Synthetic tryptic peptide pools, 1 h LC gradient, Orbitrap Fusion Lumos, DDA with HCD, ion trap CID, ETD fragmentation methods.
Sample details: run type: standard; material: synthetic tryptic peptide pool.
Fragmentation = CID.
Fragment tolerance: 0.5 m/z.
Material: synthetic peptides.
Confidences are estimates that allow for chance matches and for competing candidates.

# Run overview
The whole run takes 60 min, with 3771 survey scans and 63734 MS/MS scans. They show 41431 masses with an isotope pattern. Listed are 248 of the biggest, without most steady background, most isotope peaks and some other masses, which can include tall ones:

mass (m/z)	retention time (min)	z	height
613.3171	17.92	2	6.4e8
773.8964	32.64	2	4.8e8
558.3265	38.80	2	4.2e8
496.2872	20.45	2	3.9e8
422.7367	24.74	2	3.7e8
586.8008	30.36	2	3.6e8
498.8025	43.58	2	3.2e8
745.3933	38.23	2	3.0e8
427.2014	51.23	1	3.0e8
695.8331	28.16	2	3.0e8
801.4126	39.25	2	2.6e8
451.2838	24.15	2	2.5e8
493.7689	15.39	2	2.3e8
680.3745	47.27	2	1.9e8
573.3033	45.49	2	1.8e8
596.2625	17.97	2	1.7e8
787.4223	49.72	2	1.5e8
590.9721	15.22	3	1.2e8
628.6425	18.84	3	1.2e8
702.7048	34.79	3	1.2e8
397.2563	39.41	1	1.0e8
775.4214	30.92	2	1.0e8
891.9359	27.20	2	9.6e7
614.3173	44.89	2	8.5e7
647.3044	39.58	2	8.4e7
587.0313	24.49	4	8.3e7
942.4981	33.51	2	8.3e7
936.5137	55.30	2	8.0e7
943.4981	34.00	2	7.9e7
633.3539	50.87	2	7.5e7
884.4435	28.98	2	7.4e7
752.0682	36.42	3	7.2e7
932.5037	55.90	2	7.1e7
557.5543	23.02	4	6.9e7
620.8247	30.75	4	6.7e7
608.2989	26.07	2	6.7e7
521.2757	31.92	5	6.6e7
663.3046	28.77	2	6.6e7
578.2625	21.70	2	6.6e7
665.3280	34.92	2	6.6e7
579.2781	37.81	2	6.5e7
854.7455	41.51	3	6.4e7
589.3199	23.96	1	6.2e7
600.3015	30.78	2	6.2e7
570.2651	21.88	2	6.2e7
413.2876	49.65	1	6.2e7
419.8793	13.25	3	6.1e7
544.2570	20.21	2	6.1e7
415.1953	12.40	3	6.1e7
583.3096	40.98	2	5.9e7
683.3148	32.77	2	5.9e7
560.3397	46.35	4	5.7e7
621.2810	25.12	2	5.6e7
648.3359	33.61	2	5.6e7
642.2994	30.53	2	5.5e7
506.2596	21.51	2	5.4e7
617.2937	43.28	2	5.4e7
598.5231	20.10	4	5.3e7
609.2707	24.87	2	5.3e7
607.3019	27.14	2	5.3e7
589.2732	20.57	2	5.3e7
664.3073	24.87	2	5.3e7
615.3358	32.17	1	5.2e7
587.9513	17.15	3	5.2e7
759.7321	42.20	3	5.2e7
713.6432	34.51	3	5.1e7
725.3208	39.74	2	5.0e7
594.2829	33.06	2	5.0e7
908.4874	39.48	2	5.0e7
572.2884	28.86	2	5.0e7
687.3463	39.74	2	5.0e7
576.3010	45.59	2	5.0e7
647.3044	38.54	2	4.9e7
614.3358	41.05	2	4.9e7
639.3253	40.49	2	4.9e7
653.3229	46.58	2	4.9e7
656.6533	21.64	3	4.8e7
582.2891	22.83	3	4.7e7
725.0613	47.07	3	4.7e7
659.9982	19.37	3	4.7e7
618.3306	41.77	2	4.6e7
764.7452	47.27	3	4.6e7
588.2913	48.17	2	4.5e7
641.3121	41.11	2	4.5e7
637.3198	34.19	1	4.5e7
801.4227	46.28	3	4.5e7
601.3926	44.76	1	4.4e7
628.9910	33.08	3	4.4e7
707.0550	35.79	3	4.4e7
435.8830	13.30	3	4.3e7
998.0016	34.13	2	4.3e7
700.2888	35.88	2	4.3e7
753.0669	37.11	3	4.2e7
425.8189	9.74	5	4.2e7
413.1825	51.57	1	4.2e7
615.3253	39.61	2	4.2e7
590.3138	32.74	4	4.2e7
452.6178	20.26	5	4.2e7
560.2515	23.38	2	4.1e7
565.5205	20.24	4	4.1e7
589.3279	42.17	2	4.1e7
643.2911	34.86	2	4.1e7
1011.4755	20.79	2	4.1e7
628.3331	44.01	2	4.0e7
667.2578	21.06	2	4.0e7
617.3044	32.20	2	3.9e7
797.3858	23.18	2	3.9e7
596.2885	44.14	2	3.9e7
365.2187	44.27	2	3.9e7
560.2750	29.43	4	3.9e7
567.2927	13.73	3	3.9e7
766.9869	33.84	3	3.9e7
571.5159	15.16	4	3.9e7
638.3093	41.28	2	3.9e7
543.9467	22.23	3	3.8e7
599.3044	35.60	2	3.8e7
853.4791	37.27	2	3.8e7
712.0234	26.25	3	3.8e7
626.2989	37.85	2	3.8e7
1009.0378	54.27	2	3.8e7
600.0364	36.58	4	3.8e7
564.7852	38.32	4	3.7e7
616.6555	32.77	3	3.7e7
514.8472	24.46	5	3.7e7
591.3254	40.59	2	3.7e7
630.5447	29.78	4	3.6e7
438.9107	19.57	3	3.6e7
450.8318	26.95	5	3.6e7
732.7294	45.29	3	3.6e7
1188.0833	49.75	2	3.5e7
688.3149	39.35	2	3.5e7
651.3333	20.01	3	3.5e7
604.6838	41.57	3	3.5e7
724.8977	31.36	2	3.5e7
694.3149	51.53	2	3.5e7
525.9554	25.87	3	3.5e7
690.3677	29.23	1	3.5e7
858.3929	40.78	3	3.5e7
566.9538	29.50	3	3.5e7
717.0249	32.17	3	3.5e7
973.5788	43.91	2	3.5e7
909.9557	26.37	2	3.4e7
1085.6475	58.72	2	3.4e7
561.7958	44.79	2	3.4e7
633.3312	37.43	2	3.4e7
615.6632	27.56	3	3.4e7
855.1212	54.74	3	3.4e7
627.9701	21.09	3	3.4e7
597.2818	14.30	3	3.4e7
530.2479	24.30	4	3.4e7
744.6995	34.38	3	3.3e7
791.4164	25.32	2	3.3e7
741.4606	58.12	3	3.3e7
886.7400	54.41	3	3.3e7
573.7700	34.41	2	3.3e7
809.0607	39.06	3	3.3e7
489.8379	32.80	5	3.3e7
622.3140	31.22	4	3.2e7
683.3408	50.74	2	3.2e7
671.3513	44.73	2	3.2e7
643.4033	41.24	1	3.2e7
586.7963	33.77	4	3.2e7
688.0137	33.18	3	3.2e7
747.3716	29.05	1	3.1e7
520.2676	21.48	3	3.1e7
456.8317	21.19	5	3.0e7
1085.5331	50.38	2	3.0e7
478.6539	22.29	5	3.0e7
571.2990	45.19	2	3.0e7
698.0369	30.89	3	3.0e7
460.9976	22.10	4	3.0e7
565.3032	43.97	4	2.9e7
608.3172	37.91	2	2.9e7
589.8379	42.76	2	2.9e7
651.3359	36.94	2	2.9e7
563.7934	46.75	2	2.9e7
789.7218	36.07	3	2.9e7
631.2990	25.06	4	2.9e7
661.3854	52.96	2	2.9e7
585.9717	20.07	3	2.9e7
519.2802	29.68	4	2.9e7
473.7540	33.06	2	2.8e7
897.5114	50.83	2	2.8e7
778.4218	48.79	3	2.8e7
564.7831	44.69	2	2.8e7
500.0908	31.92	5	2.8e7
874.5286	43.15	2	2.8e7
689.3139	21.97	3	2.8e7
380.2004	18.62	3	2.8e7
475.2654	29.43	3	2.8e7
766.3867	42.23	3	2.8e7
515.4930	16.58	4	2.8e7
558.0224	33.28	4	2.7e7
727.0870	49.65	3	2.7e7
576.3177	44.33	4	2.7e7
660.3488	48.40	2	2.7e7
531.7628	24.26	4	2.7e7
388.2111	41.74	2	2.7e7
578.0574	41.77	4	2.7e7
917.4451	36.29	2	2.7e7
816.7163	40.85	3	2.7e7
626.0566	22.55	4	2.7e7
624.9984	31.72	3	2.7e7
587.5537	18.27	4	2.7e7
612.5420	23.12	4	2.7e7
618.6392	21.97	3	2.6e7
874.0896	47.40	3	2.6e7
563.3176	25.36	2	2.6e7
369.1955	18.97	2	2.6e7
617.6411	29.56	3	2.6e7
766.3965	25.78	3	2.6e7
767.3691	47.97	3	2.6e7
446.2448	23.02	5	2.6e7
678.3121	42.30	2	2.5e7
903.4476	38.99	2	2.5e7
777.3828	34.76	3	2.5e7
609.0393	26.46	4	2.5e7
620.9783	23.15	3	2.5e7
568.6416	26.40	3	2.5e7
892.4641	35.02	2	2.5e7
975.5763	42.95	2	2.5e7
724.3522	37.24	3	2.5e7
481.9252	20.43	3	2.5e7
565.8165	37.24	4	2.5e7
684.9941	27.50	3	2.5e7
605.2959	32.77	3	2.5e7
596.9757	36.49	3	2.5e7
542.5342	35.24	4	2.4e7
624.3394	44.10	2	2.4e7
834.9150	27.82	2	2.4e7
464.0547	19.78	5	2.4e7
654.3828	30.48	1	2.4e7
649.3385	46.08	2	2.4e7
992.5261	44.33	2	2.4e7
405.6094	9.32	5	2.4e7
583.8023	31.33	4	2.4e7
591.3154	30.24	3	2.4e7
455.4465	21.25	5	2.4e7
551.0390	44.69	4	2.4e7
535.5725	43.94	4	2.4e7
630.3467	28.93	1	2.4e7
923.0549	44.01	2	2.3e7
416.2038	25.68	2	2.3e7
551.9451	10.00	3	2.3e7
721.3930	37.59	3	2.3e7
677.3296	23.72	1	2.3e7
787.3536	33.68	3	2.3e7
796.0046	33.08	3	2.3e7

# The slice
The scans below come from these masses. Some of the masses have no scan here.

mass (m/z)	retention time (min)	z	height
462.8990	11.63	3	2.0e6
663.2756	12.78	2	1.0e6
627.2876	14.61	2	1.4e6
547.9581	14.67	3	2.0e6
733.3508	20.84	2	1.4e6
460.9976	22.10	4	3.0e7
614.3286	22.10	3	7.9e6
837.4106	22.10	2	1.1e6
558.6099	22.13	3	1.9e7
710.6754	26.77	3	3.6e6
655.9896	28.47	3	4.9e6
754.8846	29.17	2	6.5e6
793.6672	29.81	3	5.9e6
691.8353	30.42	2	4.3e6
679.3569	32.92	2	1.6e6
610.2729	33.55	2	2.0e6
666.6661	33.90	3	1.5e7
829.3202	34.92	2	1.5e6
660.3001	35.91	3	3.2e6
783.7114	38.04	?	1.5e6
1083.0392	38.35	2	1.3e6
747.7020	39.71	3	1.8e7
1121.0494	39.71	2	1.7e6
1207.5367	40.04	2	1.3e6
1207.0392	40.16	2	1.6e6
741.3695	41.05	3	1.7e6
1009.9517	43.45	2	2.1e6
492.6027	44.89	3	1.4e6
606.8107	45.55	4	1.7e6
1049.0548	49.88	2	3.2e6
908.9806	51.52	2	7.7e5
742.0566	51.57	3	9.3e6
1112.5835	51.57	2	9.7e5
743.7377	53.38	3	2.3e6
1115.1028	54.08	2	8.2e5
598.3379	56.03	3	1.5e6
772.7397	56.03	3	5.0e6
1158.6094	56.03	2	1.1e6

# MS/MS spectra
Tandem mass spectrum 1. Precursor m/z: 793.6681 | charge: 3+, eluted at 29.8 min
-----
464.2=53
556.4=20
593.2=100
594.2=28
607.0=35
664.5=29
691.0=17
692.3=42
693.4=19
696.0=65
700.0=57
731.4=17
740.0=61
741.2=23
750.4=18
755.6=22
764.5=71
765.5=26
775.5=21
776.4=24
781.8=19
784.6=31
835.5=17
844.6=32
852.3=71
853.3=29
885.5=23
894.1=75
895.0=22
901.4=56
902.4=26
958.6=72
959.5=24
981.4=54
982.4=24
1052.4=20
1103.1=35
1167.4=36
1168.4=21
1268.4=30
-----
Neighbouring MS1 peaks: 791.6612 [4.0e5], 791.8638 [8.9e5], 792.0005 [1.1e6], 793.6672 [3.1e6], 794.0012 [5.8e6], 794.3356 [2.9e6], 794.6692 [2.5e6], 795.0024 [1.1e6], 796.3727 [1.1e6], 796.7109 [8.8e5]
Assignment: LSTHAC(cam)AC(cam)PLTDAEC(cam)VEC(cam)ER (99%)
Identified fragments: 464.2 = y3, 556.4 = b10^2+, 593.2 = y4, 594.2 = y4 isotope, 607.0 = b11^2+, 664.5 = b12^2+, 691.0 = b13-H2O^2+, 692.3 = y5, 693.4 = y5 isotope, 700.0 = b13^2+, 740.0 = y12^2+, 755.6 = b14-H2O^2+, 764.5 = b14^2+, 835.5 = b15-H2O^2+, 844.6 = b15^2+, 852.3 = y6, 853.3 = y6 isotope, 894.1 = b16^2+, 901.4 = b8, 902.4 = b8 isotope, 958.6 = b17^2+, 981.4 = y7, 982.4 = y7 isotope, 1052.4 = y8, 1103.1 = b19^2+, 1167.4 = y9, 1168.4 = y9 isotope, 1268.4 = y10

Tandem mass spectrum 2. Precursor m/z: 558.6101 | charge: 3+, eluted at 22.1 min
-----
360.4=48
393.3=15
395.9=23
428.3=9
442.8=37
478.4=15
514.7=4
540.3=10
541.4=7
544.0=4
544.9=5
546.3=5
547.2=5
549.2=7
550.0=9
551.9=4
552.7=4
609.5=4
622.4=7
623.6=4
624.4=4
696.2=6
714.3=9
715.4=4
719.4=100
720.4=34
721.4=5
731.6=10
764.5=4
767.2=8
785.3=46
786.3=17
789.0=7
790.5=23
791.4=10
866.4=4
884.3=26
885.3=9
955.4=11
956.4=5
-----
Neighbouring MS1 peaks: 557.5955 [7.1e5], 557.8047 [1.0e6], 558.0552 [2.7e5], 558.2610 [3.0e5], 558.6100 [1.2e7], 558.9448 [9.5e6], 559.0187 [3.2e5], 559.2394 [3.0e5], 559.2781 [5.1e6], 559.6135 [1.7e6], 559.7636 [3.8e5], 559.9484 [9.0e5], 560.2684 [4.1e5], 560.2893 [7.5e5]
Assignment: PDDEEGAAVAPGHPLAK (99%)
Identified fragments: 360.4 = y7^2+, 393.3 = b8^2+, 395.9 = y8^2+, 428.3 = y4, 442.8 = b9^2+, 478.4 = b10^2+, 544.9 = y12^2+, 546.3 = b12-H2O^2+, 609.5 = y13^2+, 622.4 = y6, 696.2 = b7-H2O, 714.3 = b7, 715.4 = b7 isotope, 719.4 = y7, 720.4 = y7 isotope, 731.6 = y15^2+, 764.5 = b16^2+, 785.3 = b8, 786.3 = b8 isotope, 789.0 = y16^2+, 790.5 = y8, 791.4 = y8 isotope, 866.4 = b9-H2O, 884.3 = b9, 885.3 = b9 isotope, 955.4 = b10, 956.4 = b10 isotope

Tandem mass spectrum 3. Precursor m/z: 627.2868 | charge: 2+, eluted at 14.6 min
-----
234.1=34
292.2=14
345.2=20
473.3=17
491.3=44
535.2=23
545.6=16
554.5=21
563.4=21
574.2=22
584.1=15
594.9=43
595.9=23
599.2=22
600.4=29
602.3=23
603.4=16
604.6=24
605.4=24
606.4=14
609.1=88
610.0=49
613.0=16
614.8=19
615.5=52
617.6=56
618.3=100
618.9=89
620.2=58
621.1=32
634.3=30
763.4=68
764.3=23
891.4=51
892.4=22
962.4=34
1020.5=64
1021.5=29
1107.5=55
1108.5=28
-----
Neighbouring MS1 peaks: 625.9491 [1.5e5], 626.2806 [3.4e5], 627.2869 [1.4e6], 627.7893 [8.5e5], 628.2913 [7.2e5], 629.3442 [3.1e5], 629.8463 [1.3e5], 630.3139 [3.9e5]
Assignment: YKQDVEGAESQ (99%)
Identified fragments: 234.1 = y2, 292.2 = b2, 345.2 = y3-H2O, 491.3 = y5, 535.2 = b4, 554.5 = b10^2+, 602.3 = y6-H2O, 618.3 = p-H2O^2+, 620.2 = y6, 621.1 = y6 isotope, 634.3 = b5, 763.4 = b6, 764.3 = b6 isotope, 891.4 = b8, 892.4 = b8 isotope, 962.4 = y9, 1020.5 = b9, 1021.5 = b9 isotope, 1107.5 = b10, 1108.5 = b10 isotope

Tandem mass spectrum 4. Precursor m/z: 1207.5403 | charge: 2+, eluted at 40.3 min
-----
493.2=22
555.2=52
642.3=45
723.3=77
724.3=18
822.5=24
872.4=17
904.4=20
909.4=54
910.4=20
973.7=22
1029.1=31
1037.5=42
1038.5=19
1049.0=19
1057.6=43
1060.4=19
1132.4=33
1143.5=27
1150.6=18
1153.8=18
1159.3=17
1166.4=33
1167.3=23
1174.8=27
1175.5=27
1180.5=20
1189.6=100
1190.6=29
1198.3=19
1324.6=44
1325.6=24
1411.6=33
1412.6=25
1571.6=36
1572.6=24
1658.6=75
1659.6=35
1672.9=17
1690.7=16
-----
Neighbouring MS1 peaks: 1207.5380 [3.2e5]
Assignment: IWLDNLSC(cam)SGTEQSVTEC(cam)ASR at M+1 (90%)
Identified fragments: 493.2 = y4, 642.3 = b5, 723.3 = y6, 724.3 = y6 isotope, 822.5 = y7, 909.4 = y8, 910.4 = y8 isotope, 1037.5 = y9, 1038.5 = y9 isotope, 1057.6 = y19^2+, 1150.6 = y20^2+, 1166.4 = y10, 1167.3 = y10 isotope, 1198.3 = p-H2O^2+, 1324.6 = y12, 1325.6 = y12 isotope, 1411.6 = y13, 1412.6 = y13 isotope, 1571.6 = y14, 1572.6 = y14 isotope, 1658.6 = y15, 1659.6 = y15 isotope, 1690.7 = b15

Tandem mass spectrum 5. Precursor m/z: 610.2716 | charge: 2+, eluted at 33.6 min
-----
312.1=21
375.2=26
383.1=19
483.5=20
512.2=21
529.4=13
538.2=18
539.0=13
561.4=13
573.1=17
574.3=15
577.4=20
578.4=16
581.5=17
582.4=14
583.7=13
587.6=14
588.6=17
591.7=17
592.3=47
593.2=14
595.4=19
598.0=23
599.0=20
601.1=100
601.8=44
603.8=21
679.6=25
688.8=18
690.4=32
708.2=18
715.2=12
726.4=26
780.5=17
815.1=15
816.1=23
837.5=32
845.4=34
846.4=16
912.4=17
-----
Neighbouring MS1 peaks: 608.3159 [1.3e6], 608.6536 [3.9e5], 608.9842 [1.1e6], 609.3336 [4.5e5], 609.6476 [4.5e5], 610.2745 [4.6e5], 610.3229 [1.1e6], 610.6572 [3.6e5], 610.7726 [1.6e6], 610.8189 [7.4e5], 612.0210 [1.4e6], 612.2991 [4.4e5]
Assignment: GSYWTLHPDSG (99%)
Identified fragments: 375.2 = y4, 512.2 = y5, 529.4 = b9^2+ or y9-H2O^2+, 538.2 = y9^2+, 595.4 = b5, 601.1 = p-H2O^2+, 726.4 = y7, 845.4 = b7, 846.4 = b7 isotope, 912.4 = y8

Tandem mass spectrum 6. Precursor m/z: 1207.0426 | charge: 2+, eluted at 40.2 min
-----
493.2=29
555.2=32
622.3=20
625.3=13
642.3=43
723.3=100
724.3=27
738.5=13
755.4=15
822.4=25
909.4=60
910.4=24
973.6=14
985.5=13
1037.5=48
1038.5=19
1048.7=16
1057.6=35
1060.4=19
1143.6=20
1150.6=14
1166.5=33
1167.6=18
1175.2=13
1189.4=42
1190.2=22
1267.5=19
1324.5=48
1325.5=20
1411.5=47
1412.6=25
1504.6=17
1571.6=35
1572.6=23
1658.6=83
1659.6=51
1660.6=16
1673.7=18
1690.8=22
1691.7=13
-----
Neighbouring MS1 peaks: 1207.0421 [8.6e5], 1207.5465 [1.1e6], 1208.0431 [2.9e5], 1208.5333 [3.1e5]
Assignment: IWLDNLSC(cam)SGTEQSVTEC(cam)ASR (99%)
Identified fragments: 493.2 = y4, 622.3 = y5, 625.3 = b5-NH3, 642.3 = b5, 723.3 = y6, 724.3 = y6 isotope, 738.5 = b6-NH3, 755.4 = b6, 822.4 = y7, 909.4 = y8, 910.4 = y8 isotope, 985.5 = b8-NH3, 1037.5 = y9, 1038.5 = y9 isotope, 1048.7 = y19-H2O^2+, 1057.6 = y19^2+, 1150.6 = y20^2+, 1166.5 = y10, 1167.6 = y10 isotope, 1267.5 = y11, 1324.5 = y12, 1325.5 = y12 isotope, 1411.5 = y13, 1412.6 = y13 isotope, 1504.6 = b13, 1571.6 = y14, 1572.6 = y14 isotope, 1658.6 = y15, 1659.6 = y15 isotope, 1673.7 = b15-NH3, 1690.8 = b15, 1691.7 = b15 isotope

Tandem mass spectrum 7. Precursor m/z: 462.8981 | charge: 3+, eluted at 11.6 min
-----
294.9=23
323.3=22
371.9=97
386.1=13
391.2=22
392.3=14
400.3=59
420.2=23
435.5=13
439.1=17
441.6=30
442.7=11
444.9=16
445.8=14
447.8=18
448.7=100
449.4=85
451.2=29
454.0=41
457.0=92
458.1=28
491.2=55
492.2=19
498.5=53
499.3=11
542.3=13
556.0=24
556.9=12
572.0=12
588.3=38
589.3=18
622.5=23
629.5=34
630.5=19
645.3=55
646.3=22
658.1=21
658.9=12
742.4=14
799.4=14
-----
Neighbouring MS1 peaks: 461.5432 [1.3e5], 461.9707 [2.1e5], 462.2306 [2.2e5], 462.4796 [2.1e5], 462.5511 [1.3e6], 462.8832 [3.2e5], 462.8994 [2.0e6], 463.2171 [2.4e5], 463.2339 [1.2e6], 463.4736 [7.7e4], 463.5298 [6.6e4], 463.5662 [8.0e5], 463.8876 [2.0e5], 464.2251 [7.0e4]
Assignment: PQHGAPGPGPADASK (99%)
Identified fragments: 294.9 = b6^2+ or y6^2+, 323.3 = y7^2+ or b7^2+, 371.9 = y8^2+ or b8^2+, 391.2 = b9-H2O^2+ or y9-H2O^2+, 400.3 = y9^2+ or b9^2+, 420.2 = y4 or b4, 448.7 = y10^2+ or b10^2+, 457.0 = p-H2O^3+, 491.2 = y5 or b5, 588.3 = y6 or b6, 742.4 = y8 or b8, 799.4 = y9 or b9

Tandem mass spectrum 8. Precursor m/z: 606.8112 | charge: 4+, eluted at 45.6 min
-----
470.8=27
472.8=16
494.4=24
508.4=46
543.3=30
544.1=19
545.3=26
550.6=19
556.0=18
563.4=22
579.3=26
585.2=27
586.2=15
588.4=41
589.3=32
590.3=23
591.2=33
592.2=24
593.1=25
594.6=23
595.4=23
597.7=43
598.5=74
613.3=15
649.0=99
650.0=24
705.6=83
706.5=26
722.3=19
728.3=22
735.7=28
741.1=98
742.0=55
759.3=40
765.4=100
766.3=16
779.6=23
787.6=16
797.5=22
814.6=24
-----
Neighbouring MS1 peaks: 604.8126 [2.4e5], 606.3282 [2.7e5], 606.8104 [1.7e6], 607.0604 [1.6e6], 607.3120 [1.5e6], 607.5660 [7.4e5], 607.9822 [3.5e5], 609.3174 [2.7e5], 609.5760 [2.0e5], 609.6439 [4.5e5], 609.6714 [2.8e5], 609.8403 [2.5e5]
Assignment: MAIHWGTFALANEHYLEPPVK (90%)
Identified fragments: 472.8 = b8^2+, 508.4 = b9^2+, 613.3 = y10^2+, 649.0 = y11^2+, 705.6 = y12^2+, 741.1 = y13^2+, 765.4 = y20^3+, 797.5 = b7, 814.6 = y14^2+

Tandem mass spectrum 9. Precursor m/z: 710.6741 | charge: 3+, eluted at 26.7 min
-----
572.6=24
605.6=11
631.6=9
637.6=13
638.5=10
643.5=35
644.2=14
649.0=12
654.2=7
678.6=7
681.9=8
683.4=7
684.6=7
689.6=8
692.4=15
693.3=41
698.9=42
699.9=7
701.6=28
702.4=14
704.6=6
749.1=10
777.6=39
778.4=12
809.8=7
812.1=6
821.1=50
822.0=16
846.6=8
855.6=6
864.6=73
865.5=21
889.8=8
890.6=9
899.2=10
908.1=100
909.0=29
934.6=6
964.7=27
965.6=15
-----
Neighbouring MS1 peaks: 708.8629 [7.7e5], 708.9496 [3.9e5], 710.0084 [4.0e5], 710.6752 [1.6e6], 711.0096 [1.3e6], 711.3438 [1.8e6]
Assignment: DLSSSSGSLSLSHGSSSLEHR (90%)
Identified fragments: 605.6 = y11^2+, 649.0 = y12^2+, 749.1 = y14^2+, 777.6 = y15^2+, 821.1 = y16^2+, 864.6 = y17^2+, 908.1 = y18^2+

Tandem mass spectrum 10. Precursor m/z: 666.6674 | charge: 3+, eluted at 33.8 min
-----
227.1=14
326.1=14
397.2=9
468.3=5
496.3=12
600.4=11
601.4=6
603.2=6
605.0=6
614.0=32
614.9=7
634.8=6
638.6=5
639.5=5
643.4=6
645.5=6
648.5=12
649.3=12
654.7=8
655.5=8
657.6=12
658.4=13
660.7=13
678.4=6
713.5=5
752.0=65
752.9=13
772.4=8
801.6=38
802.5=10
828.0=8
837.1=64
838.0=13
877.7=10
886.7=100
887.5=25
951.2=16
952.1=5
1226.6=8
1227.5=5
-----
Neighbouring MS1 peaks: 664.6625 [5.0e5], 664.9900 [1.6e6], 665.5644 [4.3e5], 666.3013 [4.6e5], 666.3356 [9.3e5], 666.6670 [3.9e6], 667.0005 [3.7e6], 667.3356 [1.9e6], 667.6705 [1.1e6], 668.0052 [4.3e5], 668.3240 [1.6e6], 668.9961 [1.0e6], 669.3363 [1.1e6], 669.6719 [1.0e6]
Assignment: PEVAVFEPSEAEISHTQK (99%)
Identified fragments: 227.1 = b2, 326.1 = b3, 397.2 = b4, 468.3 = a5, 496.3 = b5, 600.4 = y5, 605.0 = y11-H2O^2+, 614.0 = y11^2+, 660.7 = p-H2O^3+, 678.4 = y12^2+, 713.5 = y6, 752.0 = y13^2+, 772.4 = b7, 801.6 = y14^2+, 828.0 = y15-H2O^2+, 837.1 = y15^2+, 877.7 = y16-H2O^2+, 886.7 = y16^2+, 951.2 = y17^2+, 1226.6 = y11, 1227.5 = y11 isotope

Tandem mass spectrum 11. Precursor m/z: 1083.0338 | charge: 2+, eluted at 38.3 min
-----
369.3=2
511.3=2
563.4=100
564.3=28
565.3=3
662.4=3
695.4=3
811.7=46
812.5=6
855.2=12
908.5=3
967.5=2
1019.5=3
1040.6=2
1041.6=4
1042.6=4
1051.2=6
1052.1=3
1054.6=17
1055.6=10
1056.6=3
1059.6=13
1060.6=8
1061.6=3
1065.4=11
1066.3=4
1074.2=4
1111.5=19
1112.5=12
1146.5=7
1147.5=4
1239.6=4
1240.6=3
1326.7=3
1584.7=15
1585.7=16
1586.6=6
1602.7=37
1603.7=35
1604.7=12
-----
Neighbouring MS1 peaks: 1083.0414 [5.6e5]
Assignment: C(pyrocam)ALESPPTSQGPPPTVPPPPR (35%)
Identified fragments: 369.3 = y3, 563.4 = y5, 564.3 = y5 isotope, 662.4 = y6, 811.7 = y16^2+, 855.2 = y17^2+, 908.5 = b9-H2O, 1054.6 = y10 or b10, 1074.2 = p-H2O^2+, 1111.5 = y11 or b11, 1239.6 = y12, 1240.6 = y12 isotope, 1326.7 = y13, 1584.7 = b16-H2O, 1585.7 = b16-NH3, 1586.6 = b16-NH3 isotope, 1602.7 = b16, 1603.7 = b16 isotope

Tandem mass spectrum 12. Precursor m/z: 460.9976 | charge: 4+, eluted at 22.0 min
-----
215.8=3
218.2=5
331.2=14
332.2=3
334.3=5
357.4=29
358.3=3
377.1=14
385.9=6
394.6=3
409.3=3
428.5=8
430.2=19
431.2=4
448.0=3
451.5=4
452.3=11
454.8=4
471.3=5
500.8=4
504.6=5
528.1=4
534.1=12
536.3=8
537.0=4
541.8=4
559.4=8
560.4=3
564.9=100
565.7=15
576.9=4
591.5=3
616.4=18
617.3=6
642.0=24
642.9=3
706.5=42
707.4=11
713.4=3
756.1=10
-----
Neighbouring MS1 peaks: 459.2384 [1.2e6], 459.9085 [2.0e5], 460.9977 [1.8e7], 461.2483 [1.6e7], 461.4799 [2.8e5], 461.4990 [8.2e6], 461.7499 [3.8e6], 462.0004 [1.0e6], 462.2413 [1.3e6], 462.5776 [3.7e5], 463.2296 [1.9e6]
Assignment: LQAHEAAHAAAGPGEVLAK (99%)
Identified fragments: 218.2 = y2, 331.2 = y3, 357.4 = y7^2+, 377.1 = b12^3+, 430.2 = y4 or b8^2+, 500.8 = b10^2+, 534.1 = y17^3+, 536.3 = b11^2+, 559.4 = y5, 560.4 = y5 isotope, 564.9 = b12^2+, 616.4 = y6, 617.3 = y6 isotope, 642.0 = b14^2+, 706.5 = b15^2+, 713.4 = y7, 756.1 = b16^2+ or y16-H2O^2+

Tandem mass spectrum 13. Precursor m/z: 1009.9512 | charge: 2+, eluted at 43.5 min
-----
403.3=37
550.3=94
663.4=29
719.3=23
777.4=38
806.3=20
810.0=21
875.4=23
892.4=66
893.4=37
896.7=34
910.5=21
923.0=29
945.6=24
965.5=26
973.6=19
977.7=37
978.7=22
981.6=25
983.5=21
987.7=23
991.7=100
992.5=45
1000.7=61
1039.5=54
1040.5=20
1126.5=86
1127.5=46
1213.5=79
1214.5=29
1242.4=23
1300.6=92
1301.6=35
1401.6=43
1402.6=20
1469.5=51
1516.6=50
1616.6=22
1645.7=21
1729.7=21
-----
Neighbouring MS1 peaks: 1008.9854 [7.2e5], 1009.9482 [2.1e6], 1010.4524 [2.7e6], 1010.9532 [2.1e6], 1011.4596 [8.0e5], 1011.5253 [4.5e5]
Assignment: SSQAEDTSSSFDNLFIDR (99%)
Identified fragments: 403.3 = y3, 550.3 = y4, 663.4 = y5, 719.3 = b7, 777.4 = y6, 806.3 = b8, 875.4 = y7-NH3 or b9-H2O, 892.4 = y7, 923.0 = y16^2+, 1000.7 = p-H2O^2+, 1039.5 = y8, 1040.5 = y8 isotope, 1126.5 = y9, 1213.5 = y10, 1214.5 = y10 isotope, 1242.4 = b12, 1300.6 = y11, 1301.6 = y11 isotope, 1401.6 = y12, 1402.6 = y12 isotope, 1469.5 = b14, 1516.6 = y13, 1616.6 = b15, 1645.7 = y14, 1729.7 = b16

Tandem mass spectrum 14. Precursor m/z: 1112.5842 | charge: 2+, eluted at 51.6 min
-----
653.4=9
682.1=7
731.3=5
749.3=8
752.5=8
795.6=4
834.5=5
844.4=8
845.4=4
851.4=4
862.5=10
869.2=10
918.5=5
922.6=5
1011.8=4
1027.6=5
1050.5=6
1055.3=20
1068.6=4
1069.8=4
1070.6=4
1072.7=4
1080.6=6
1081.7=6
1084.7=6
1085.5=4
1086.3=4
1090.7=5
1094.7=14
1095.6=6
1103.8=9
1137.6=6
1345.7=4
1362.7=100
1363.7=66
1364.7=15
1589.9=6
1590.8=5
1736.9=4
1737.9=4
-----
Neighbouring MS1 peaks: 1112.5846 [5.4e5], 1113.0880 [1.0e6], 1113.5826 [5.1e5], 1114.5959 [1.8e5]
Assignment: SWVFGGIDPQSGAAVVHEIVR (90%)
Identified fragments: 653.4 = y5, 682.1 = y13^2+, 752.5 = y6, 844.4 = b8-H2O, 851.4 = y7, 862.5 = b8, 922.6 = y8, 1050.5 = y10, 1103.8 = p-H2O^2+, 1137.6 = y11, 1362.7 = y13, 1363.7 = y13 isotope

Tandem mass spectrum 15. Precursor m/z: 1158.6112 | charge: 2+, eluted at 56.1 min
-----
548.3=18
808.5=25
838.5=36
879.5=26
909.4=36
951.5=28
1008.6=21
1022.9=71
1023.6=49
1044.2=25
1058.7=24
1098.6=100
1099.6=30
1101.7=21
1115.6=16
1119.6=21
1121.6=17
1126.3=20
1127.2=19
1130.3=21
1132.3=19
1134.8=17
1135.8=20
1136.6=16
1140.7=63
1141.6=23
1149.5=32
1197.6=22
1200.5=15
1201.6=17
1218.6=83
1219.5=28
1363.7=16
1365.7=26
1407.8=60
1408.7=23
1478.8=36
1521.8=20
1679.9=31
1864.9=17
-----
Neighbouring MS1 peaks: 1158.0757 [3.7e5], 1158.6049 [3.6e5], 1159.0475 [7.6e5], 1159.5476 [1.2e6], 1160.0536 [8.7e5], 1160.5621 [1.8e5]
Assignment: HSNLGQGTNPLVFLSQFSLEK (90%)
Identified fragments: 838.5 = y7, 909.4 = b9, 951.5 = y8, 1098.6 = y9, 1099.6 = y9 isotope, 1119.6 = b11, 1149.5 = p-H2O^2+, 1197.6 = y10, 1200.5 = b12-H2O, 1201.6 = b12-NH3, 1218.6 = b12, 1219.5 = b12 isotope, 1365.7 = b13, 1407.8 = y12, 1408.7 = y12 isotope, 1478.8 = b14, 1521.8 = y13, 1679.9 = y15, 1864.9 = y17

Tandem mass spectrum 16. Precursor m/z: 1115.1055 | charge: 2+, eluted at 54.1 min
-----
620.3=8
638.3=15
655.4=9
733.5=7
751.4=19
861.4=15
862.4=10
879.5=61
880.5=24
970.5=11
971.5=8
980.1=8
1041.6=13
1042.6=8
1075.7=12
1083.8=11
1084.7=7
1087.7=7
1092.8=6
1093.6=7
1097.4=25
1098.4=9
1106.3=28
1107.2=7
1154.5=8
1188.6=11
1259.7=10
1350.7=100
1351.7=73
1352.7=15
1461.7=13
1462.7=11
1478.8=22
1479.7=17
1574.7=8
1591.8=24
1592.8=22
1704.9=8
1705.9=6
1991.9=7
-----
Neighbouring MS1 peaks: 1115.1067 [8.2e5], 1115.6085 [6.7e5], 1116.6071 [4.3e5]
Assignment: HTSQAILQPVLAAEDFTIFK (90%)
Identified fragments: 620.3 = b6-H2O, 638.3 = b6, 655.4 = y5, 733.5 = b7-H2O, 751.4 = b7, 861.4 = b8-H2O, 879.5 = b8, 880.5 = b8 isotope, 970.5 = y8, 971.5 = y8 isotope, 1041.6 = y9, 1042.6 = y9 isotope, 1075.7 = b10, 1106.3 = p-H2O^2+, 1154.5 = y10, 1188.6 = b11, 1259.7 = b12, 1350.7 = y12, 1351.7 = y12 isotope, 1461.7 = y13-NH3, 1462.7 = y13-NH3 isotope, 1478.8 = y13, 1479.7 = y13 isotope, 1591.8 = y14, 1592.8 = y14 isotope, 1704.9 = y15 or b16-NH3

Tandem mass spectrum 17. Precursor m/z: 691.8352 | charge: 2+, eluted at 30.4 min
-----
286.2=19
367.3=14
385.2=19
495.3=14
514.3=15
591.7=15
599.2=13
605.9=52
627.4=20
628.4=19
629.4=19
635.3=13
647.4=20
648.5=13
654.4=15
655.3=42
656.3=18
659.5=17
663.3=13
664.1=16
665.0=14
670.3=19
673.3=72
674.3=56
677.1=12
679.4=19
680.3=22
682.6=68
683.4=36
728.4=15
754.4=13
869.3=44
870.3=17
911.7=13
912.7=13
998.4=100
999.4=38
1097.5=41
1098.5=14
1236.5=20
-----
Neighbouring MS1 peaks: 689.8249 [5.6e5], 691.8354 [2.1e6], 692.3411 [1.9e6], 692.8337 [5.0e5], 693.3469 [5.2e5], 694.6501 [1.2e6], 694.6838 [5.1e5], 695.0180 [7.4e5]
Assignment: TALVEDVC(cam)QGYK (99%)
Identified fragments: 286.2 = b3, 367.3 = b4-H2O or y3, 385.2 = b4, 495.3 = y4, 514.3 = b5, 605.9 = y10^2+, 629.4 = b6, 655.3 = y5, 656.3 = y5 isotope, 682.6 = p-H2O^2+, 728.4 = b7, 754.4 = y6, 869.3 = y7, 998.4 = y8, 999.4 = y8 isotope, 1097.5 = y9, 1098.5 = y9 isotope, 1236.5 = b11

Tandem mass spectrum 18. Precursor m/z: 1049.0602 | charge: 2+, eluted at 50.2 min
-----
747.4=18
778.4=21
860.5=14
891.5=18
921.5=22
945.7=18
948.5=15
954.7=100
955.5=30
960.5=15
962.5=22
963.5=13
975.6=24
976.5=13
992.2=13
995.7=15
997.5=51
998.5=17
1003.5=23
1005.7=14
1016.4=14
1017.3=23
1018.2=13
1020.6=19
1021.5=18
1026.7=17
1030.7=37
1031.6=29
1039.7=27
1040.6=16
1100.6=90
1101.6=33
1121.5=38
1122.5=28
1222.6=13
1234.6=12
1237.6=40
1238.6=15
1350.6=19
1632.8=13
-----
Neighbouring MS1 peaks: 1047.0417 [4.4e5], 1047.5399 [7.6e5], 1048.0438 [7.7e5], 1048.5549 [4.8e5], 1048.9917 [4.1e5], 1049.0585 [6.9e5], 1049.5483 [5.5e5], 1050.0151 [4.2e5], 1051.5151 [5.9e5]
Assignment: DLEEIFLHPGESVIQVSGK (90%)
Identified fragments: 747.4 = b6, 860.5 = b7, 997.5 = b8, 998.5 = b8 isotope, 1003.5 = y10, 1100.6 = y11, 1101.6 = y11 isotope, 1237.6 = y12, 1238.6 = y12 isotope, 1350.6 = y13

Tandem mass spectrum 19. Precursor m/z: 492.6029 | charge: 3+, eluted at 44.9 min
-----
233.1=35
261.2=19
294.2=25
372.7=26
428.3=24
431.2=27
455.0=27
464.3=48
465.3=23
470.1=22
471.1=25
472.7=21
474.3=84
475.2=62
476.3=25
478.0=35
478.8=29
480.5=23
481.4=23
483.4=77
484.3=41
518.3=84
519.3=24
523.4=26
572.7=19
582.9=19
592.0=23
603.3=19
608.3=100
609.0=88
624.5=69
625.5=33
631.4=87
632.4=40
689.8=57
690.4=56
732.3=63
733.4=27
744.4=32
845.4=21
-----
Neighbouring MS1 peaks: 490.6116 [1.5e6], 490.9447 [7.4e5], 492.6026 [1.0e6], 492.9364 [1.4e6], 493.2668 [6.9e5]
Assignment: PYAVTAELLSHFK (99%)
Identified fragments: 233.1 = a2, 261.2 = b2, 294.2 = y2, 372.7 = y6^2+, 428.3 = y7-H2O^2+, 431.2 = y3 or b4, 472.7 = y8^2+, 518.3 = y4, 519.3 = y4 isotope, 523.4 = y9^2+ or b10^2+, 572.7 = y10^2+, 582.9 = b11-H2O^2+, 592.0 = b11^2+, 603.3 = b6, 608.3 = y11^2+, 631.4 = y5, 632.4 = y5 isotope, 689.8 = y12^2+, 732.3 = b7, 733.4 = b7 isotope, 744.4 = y6, 845.4 = b8

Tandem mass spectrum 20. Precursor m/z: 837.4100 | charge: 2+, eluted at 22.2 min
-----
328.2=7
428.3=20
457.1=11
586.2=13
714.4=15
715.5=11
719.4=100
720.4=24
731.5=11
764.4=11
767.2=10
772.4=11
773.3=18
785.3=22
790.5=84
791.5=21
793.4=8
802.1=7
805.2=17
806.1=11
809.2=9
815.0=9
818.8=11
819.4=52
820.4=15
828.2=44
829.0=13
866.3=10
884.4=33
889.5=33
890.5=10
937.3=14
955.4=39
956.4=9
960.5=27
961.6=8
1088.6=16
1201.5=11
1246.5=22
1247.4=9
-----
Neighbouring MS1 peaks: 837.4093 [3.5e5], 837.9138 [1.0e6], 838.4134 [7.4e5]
The same neutral mass as scan 2, in a different charge state and at about the same time. The peaks in common include scan 2's b8, b9, b10, b16^2+, y4, y7, y8 and y15^2+.
Assignment: PDDEEGAAVAPGHPLAK (99%)
Identified fragments: 328.2 = b3, 428.3 = y4, 457.1 = b4, 586.2 = b5, 714.4 = b7, 719.4 = y7, 720.4 = y7 isotope, 731.5 = y15^2+, 764.4 = b16^2+, 767.2 = b8-H2O, 773.3 = y8-NH3, 785.3 = b8, 790.5 = y8, 791.5 = y8 isotope, 828.2 = p-H2O^2+, 866.3 = b9-H2O, 884.4 = b9, 889.5 = y9, 890.5 = y9 isotope, 937.3 = b10-H2O, 955.4 = b10, 956.4 = b10 isotope, 960.5 = y10, 961.6 = y10 isotope, 1088.6 = y12, 1246.5 = b13, 1247.4 = b13 isotope

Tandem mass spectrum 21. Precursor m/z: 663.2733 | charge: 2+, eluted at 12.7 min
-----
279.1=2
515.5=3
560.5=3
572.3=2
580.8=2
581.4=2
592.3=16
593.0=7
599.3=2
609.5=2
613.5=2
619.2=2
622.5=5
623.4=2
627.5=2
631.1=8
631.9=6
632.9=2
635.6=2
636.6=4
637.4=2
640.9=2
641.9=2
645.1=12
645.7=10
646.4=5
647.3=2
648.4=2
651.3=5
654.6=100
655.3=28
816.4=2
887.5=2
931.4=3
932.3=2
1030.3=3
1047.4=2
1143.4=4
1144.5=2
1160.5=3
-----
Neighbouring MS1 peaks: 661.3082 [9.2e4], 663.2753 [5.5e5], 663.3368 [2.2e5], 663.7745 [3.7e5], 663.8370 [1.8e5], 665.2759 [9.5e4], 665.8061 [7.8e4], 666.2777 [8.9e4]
Assignment: QEHPHTDSDLM(ox) (80%)
Identified fragments: 279.1 = y2, 654.6 = p-H2O^2+, 816.4 = y7-H2O, 931.4 = y8, 1030.3 = b9-NH3, 1047.4 = b9, 1143.4 = b10-NH3, 1144.5 = b10-NH3 isotope, 1160.5 = b10

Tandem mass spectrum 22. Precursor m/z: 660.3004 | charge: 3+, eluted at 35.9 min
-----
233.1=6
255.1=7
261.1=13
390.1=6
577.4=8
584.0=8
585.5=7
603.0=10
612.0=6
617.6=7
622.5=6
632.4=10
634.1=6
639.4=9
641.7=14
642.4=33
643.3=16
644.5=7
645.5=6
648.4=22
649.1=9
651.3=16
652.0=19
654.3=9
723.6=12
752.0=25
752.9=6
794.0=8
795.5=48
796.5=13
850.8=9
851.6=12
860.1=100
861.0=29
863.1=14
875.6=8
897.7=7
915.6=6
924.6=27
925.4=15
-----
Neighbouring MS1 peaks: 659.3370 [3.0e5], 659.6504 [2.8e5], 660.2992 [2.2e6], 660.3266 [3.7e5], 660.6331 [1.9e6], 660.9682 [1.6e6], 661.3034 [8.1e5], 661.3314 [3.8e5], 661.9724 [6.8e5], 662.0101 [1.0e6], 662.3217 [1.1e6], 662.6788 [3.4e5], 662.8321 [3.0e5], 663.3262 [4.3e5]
Assignment: MEESGYESVLC(cam)VKPDVH (99%)
Identified fragments: 233.1 = a2, 255.1 = y2, 261.1 = b2, 390.1 = b3, 641.7 = y11^2+, 654.3 = p-H2O^3+, 723.6 = y12^2+, 752.0 = y13^2+, 795.5 = y14^2+, 860.1 = y15^2+, 863.1 = b15^2+, 915.6 = y16-H2O^2+, 924.6 = y16^2+

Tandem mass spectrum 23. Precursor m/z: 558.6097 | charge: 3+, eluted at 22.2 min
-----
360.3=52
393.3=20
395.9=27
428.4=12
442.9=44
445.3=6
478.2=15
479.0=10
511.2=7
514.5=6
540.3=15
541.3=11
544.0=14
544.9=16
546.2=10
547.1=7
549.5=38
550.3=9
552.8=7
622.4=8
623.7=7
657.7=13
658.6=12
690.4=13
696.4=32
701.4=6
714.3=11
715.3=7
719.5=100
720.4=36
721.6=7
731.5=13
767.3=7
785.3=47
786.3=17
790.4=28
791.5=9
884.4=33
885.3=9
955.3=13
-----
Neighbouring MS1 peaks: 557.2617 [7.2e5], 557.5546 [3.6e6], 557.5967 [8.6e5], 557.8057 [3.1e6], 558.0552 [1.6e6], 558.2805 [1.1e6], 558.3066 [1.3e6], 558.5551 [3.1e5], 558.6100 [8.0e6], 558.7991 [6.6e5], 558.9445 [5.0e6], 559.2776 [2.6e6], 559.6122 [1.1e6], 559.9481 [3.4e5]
Same precursor as scan 2 and at about the same time. The peaks in common include that scan's y4, y6, y7, y7^2+, y8, y8^2+, y12^2+ and y15^2+.
Assignment: PDDEEGAAVAPGHPLAK (99%)
Identified fragments: 360.3 = y7^2+, 393.3 = b8^2+, 395.9 = y8^2+, 428.4 = y4, 442.9 = b9^2+, 445.3 = y9^2+, 478.2 = b10^2+, 544.9 = y12^2+, 552.8 = p-H2O^3+, 622.4 = y6, 701.4 = y7-H2O, 714.3 = b7, 719.5 = y7, 720.4 = y7 isotope, 731.5 = y15^2+, 767.3 = b8-H2O, 785.3 = b8, 786.3 = b8 isotope, 790.4 = y8, 791.5 = y8 isotope, 884.4 = b9, 885.3 = b9 isotope, 955.3 = b10

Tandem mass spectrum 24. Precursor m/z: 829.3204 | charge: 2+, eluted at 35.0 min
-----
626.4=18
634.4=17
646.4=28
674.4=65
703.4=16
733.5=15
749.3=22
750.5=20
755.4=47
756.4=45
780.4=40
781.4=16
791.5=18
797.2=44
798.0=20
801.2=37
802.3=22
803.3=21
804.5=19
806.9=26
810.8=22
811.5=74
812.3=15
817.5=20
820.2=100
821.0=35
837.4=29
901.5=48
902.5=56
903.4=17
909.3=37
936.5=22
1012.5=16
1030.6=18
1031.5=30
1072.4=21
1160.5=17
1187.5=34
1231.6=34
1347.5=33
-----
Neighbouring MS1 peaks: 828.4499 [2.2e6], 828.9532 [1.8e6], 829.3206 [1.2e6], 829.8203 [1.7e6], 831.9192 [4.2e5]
Assignment: FYC(cam)DYC(cam)DTYLTH (99%)
Identified fragments: 634.4 = y5, 674.4 = y10^2+, 749.3 = y6 or b5, 820.2 = p-H2O^2+, 909.3 = y7, 1072.4 = y8, 1187.5 = y9, 1347.5 = y10

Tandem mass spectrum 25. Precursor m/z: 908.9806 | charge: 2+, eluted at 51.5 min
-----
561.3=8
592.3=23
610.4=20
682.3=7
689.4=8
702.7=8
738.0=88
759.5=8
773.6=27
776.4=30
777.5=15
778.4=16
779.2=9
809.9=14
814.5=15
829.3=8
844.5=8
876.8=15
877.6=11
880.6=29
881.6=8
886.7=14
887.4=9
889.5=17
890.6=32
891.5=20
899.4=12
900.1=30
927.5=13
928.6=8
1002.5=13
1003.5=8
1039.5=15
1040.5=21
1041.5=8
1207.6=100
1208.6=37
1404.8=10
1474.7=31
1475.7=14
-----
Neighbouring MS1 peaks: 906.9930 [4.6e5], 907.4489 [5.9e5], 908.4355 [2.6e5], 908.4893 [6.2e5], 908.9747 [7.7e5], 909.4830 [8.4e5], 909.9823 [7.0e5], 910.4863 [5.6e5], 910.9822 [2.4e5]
Assignment: ITKSSPSLLIESDSPDK (90%)
Identified fragments: 561.3 = y5, 738.0 = y14^2+, 778.4 = b15^2+, 814.5 = b8, 890.6 = y8, 891.5 = y8 isotope, 900.1 = p-H2O^2+, 927.5 = b9, 928.6 = b9 isotope, 1040.5 = b10, 1041.5 = b10 isotope, 1474.7 = y14, 1475.7 = y14 isotope

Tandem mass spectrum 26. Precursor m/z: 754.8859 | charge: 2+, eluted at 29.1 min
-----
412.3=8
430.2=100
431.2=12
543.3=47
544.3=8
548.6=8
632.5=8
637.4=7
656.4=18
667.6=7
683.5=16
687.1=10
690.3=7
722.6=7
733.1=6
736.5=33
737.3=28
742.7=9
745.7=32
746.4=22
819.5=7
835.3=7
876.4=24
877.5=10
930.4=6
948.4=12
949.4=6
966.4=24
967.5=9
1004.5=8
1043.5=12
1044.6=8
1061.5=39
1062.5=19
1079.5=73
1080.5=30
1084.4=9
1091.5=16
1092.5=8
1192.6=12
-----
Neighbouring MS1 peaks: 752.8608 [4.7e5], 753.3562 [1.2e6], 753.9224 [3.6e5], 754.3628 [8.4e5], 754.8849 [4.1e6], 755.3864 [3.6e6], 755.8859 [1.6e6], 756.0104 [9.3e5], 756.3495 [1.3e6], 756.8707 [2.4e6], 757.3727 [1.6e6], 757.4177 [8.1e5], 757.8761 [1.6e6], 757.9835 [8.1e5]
Assignment: SSAATSQGYILPEGK (99%)
Identified fragments: 412.3 = y4-H2O, 430.2 = y4, 431.2 = y4 isotope, 543.3 = y5, 544.3 = y5 isotope, 632.5 = y12^2+, 656.4 = y6, 690.3 = b8, 745.7 = p-H2O^2+, 819.5 = y7, 835.3 = b9-H2O, 876.4 = y8, 877.5 = y8 isotope, 948.4 = b10-H2O, 966.4 = b10, 967.5 = b10 isotope, 1004.5 = y9, 1061.5 = b11-H2O, 1079.5 = b11, 1080.5 = b11 isotope, 1091.5 = y10, 1092.5 = y10 isotope, 1192.6 = y11

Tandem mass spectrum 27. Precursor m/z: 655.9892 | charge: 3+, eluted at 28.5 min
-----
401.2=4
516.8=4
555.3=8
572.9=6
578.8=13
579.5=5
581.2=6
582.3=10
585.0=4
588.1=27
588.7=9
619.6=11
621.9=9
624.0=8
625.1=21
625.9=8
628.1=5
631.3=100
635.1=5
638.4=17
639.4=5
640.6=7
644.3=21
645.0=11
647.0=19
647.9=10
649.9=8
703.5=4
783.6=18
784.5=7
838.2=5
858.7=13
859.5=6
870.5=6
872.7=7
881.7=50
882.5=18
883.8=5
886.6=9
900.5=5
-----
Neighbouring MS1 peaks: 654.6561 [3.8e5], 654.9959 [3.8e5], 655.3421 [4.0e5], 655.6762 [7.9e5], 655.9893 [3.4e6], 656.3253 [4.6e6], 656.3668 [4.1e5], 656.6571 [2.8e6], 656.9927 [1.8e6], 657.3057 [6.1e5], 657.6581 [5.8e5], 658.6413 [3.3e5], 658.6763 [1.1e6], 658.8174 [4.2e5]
Assignment: GHSITHLGTKPFEC(cam)PVEG (90%)
Identified fragments: 401.2 = y4, 555.3 = b15^3+, 582.3 = y10^2+, 588.1 = b16^3+, 631.3 = b17^3+, 703.5 = b13^2+, 783.6 = b14^2+, 881.7 = b16^2+, 886.6 = y16^2+

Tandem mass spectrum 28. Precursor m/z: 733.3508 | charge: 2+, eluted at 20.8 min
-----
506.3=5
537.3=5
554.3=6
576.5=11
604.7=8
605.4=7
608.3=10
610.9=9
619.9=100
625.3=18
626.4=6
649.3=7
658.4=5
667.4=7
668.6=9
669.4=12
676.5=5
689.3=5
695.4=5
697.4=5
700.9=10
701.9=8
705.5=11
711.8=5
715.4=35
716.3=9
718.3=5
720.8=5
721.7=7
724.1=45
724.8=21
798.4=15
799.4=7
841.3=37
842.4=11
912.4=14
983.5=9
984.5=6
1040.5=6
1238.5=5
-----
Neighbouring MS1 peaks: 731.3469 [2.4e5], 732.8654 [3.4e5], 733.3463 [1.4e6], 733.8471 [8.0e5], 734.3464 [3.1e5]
Assignment: LNPTGAAPAGC(cam)AAHSA (90%)
Identified fragments: 537.3 = b6-NH3, 554.3 = b6, 608.3 = b7-NH3, 610.9 = y14-H2O^2+, 619.9 = y14^2+, 625.3 = b7, 626.4 = b7 isotope, 724.1 = p-H2O^2+, 841.3 = y9, 842.4 = y9 isotope, 912.4 = y10, 983.5 = y11, 984.5 = y11 isotope, 1040.5 = y12, 1238.5 = y14

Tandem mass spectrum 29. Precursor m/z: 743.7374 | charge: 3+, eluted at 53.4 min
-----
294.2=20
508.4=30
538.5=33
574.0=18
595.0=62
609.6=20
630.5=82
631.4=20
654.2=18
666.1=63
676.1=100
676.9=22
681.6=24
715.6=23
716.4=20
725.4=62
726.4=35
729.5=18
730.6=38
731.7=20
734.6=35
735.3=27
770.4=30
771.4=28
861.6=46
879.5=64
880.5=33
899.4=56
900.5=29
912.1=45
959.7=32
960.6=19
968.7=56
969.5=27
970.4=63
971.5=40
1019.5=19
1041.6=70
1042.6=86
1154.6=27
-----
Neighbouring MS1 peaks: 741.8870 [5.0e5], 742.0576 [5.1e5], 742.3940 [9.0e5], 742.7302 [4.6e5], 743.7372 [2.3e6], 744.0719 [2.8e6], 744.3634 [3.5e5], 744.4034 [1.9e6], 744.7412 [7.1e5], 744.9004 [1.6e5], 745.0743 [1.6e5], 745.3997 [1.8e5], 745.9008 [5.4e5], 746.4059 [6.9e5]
Same neutral mass as scan 16, in a different charge state. The peaks in common include that scan's b8, y8, y9 and y10.
Assignment: HTSQAILQPVLAAEDFTIFK (90%)
Identified fragments: 294.2 = y2, 508.4 = y4, 538.5 = b10^2+, 595.0 = b11^2+, 630.5 = b12^2+, 666.1 = b13^2+, 676.1 = y12^2+, 730.6 = b14^2+, 770.4 = y6, 861.6 = b16^2+, 879.5 = b8, 880.5 = b8 isotope, 899.4 = y7, 900.5 = y7 isotope, 912.1 = b17^2+, 959.7 = b18-H2O^2+, 968.7 = b18^2+, 970.4 = y8, 971.5 = y8 isotope, 1041.6 = y9, 1154.6 = y10

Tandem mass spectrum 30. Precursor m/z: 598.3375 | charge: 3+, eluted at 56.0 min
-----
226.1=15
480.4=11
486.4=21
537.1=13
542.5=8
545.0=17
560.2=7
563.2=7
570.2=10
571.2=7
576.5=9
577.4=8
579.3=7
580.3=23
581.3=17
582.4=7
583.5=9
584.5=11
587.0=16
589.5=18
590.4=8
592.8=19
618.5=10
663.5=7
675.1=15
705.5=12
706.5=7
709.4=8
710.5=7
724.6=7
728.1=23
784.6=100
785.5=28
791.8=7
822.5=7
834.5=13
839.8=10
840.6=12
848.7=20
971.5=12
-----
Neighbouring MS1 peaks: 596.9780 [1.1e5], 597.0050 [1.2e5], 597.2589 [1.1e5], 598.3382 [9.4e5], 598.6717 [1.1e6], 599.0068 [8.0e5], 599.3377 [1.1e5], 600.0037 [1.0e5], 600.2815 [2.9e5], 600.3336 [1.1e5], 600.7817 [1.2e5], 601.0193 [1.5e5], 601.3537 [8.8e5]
Assignment: PQIEQIIHEFLVAQK (99%)
Identified fragments: 226.1 = b2, 480.4 = b8^2+, 486.4 = y8^2+, 545.0 = b9^2+, 579.3 = b5-NH3, 618.5 = b10^2+, 663.5 = y11^2+, 675.1 = b11^2+, 705.5 = y6, 706.5 = y6 isotope, 709.4 = b6, 724.6 = b12^2+, 728.1 = y12^2+, 784.6 = y13^2+, 822.5 = b7, 834.5 = y7, 848.7 = y14^2+, 971.5 = y8

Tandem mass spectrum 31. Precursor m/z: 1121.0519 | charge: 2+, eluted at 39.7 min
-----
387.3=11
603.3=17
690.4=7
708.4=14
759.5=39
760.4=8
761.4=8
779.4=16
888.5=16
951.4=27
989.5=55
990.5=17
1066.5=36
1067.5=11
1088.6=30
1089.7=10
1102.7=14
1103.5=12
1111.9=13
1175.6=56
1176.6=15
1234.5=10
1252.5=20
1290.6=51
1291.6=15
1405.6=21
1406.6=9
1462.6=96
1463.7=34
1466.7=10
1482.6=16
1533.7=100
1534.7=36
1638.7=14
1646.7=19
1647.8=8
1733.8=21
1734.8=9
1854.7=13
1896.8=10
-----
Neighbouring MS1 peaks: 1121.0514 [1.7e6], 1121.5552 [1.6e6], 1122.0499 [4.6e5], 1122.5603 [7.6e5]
Assignment: SKEYSIAGDDSVTEGVTDLVR (99%)
Identified fragments: 387.3 = y3, 603.3 = y5, 690.4 = b6-H2O, 708.4 = b6, 759.5 = y7, 760.4 = y7 isotope, 761.4 = b7-H2O, 779.4 = b7, 888.5 = y8, 951.4 = b9, 989.5 = y9, 990.5 = y9 isotope, 1066.5 = b10, 1067.5 = b10 isotope, 1088.6 = y10, 1089.7 = y10 isotope, 1111.9 = p-H2O^2+, 1175.6 = y11, 1176.6 = y11 isotope, 1234.5 = b12-H2O, 1252.5 = b12, 1290.6 = y12, 1291.6 = y12 isotope, 1405.6 = y13, 1406.6 = y13 isotope, 1462.6 = y14, 1463.7 = y14 isotope, 1482.6 = b14, 1533.7 = y15, 1534.7 = y15 isotope, 1638.7 = b16, 1646.7 = y16, 1647.8 = y16 isotope, 1733.8 = y17, 1734.8 = y17 isotope, 1854.7 = b18, 1896.8 = y18

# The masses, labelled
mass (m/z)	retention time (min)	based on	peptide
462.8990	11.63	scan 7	PQHGAPGPGPADASK
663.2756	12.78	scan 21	QEHPHTDSDLM(ox) (uncertain)
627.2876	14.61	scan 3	YKQDVEGAESQ
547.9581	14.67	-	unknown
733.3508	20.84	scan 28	LNPTGAAPAGC(cam)AAHSA
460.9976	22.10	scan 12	LQAHEAAHAAAGPGEVLAK
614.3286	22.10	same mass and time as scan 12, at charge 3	LQAHEAAHAAAGPGEVLAK
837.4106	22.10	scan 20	PDDEEGAAVAPGHPLAK
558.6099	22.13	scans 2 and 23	PDDEEGAAVAPGHPLAK
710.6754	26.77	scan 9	DLSSSSGSLSLSHGSSSLEHR
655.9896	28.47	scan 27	GHSITHLGTKPFEC(cam)PVEG
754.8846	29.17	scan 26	SSAATSQGYILPEGK
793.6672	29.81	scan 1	LSTHAC(cam)AC(cam)PLTDAEC(cam)VEC(cam)ER
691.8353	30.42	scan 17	TALVEDVC(cam)QGYK
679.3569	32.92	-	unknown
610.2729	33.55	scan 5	GSYWTLHPDSG
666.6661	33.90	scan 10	PEVAVFEPSEAEISHTQK
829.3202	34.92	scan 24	FYC(cam)DYC(cam)DTYLTH
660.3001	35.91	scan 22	MEESGYESVLC(cam)VKPDVH
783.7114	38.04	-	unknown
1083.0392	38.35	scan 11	C(pyrocam)ALESPPTSQGPPPTVPPPPR (only a guess)
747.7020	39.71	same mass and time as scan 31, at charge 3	SKEYSIAGDDSVTEGVTDLVR
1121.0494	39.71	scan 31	SKEYSIAGDDSVTEGVTDLVR
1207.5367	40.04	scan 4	IWLDNLSC(cam)SGTEQSVTEC(cam)ASR at M+1
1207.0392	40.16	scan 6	IWLDNLSC(cam)SGTEQSVTEC(cam)ASR
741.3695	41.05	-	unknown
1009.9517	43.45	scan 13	SSQAEDTSSSFDNLFIDR
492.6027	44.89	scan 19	PYAVTAELLSHFK
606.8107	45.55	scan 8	MAIHWGTFALANEHYLEPPVK
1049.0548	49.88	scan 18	DLEEIFLHPGESVIQVSGK
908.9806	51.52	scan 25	ITKSSPSLLIESDSPDK
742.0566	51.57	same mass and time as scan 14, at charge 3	SWVFGGIDPQSGAAVVHEIVR
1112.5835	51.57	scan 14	SWVFGGIDPQSGAAVVHEIVR
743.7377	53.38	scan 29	HTSQAILQPVLAAEDFTIFK
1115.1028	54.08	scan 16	HTSQAILQPVLAAEDFTIFK
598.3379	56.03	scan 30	PQIEQIIHEFLVAQK
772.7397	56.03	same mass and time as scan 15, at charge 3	HSNLGQGTNPLVFLSQFSLEK
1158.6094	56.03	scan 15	HSNLGQGTNPLVFLSQFSLEK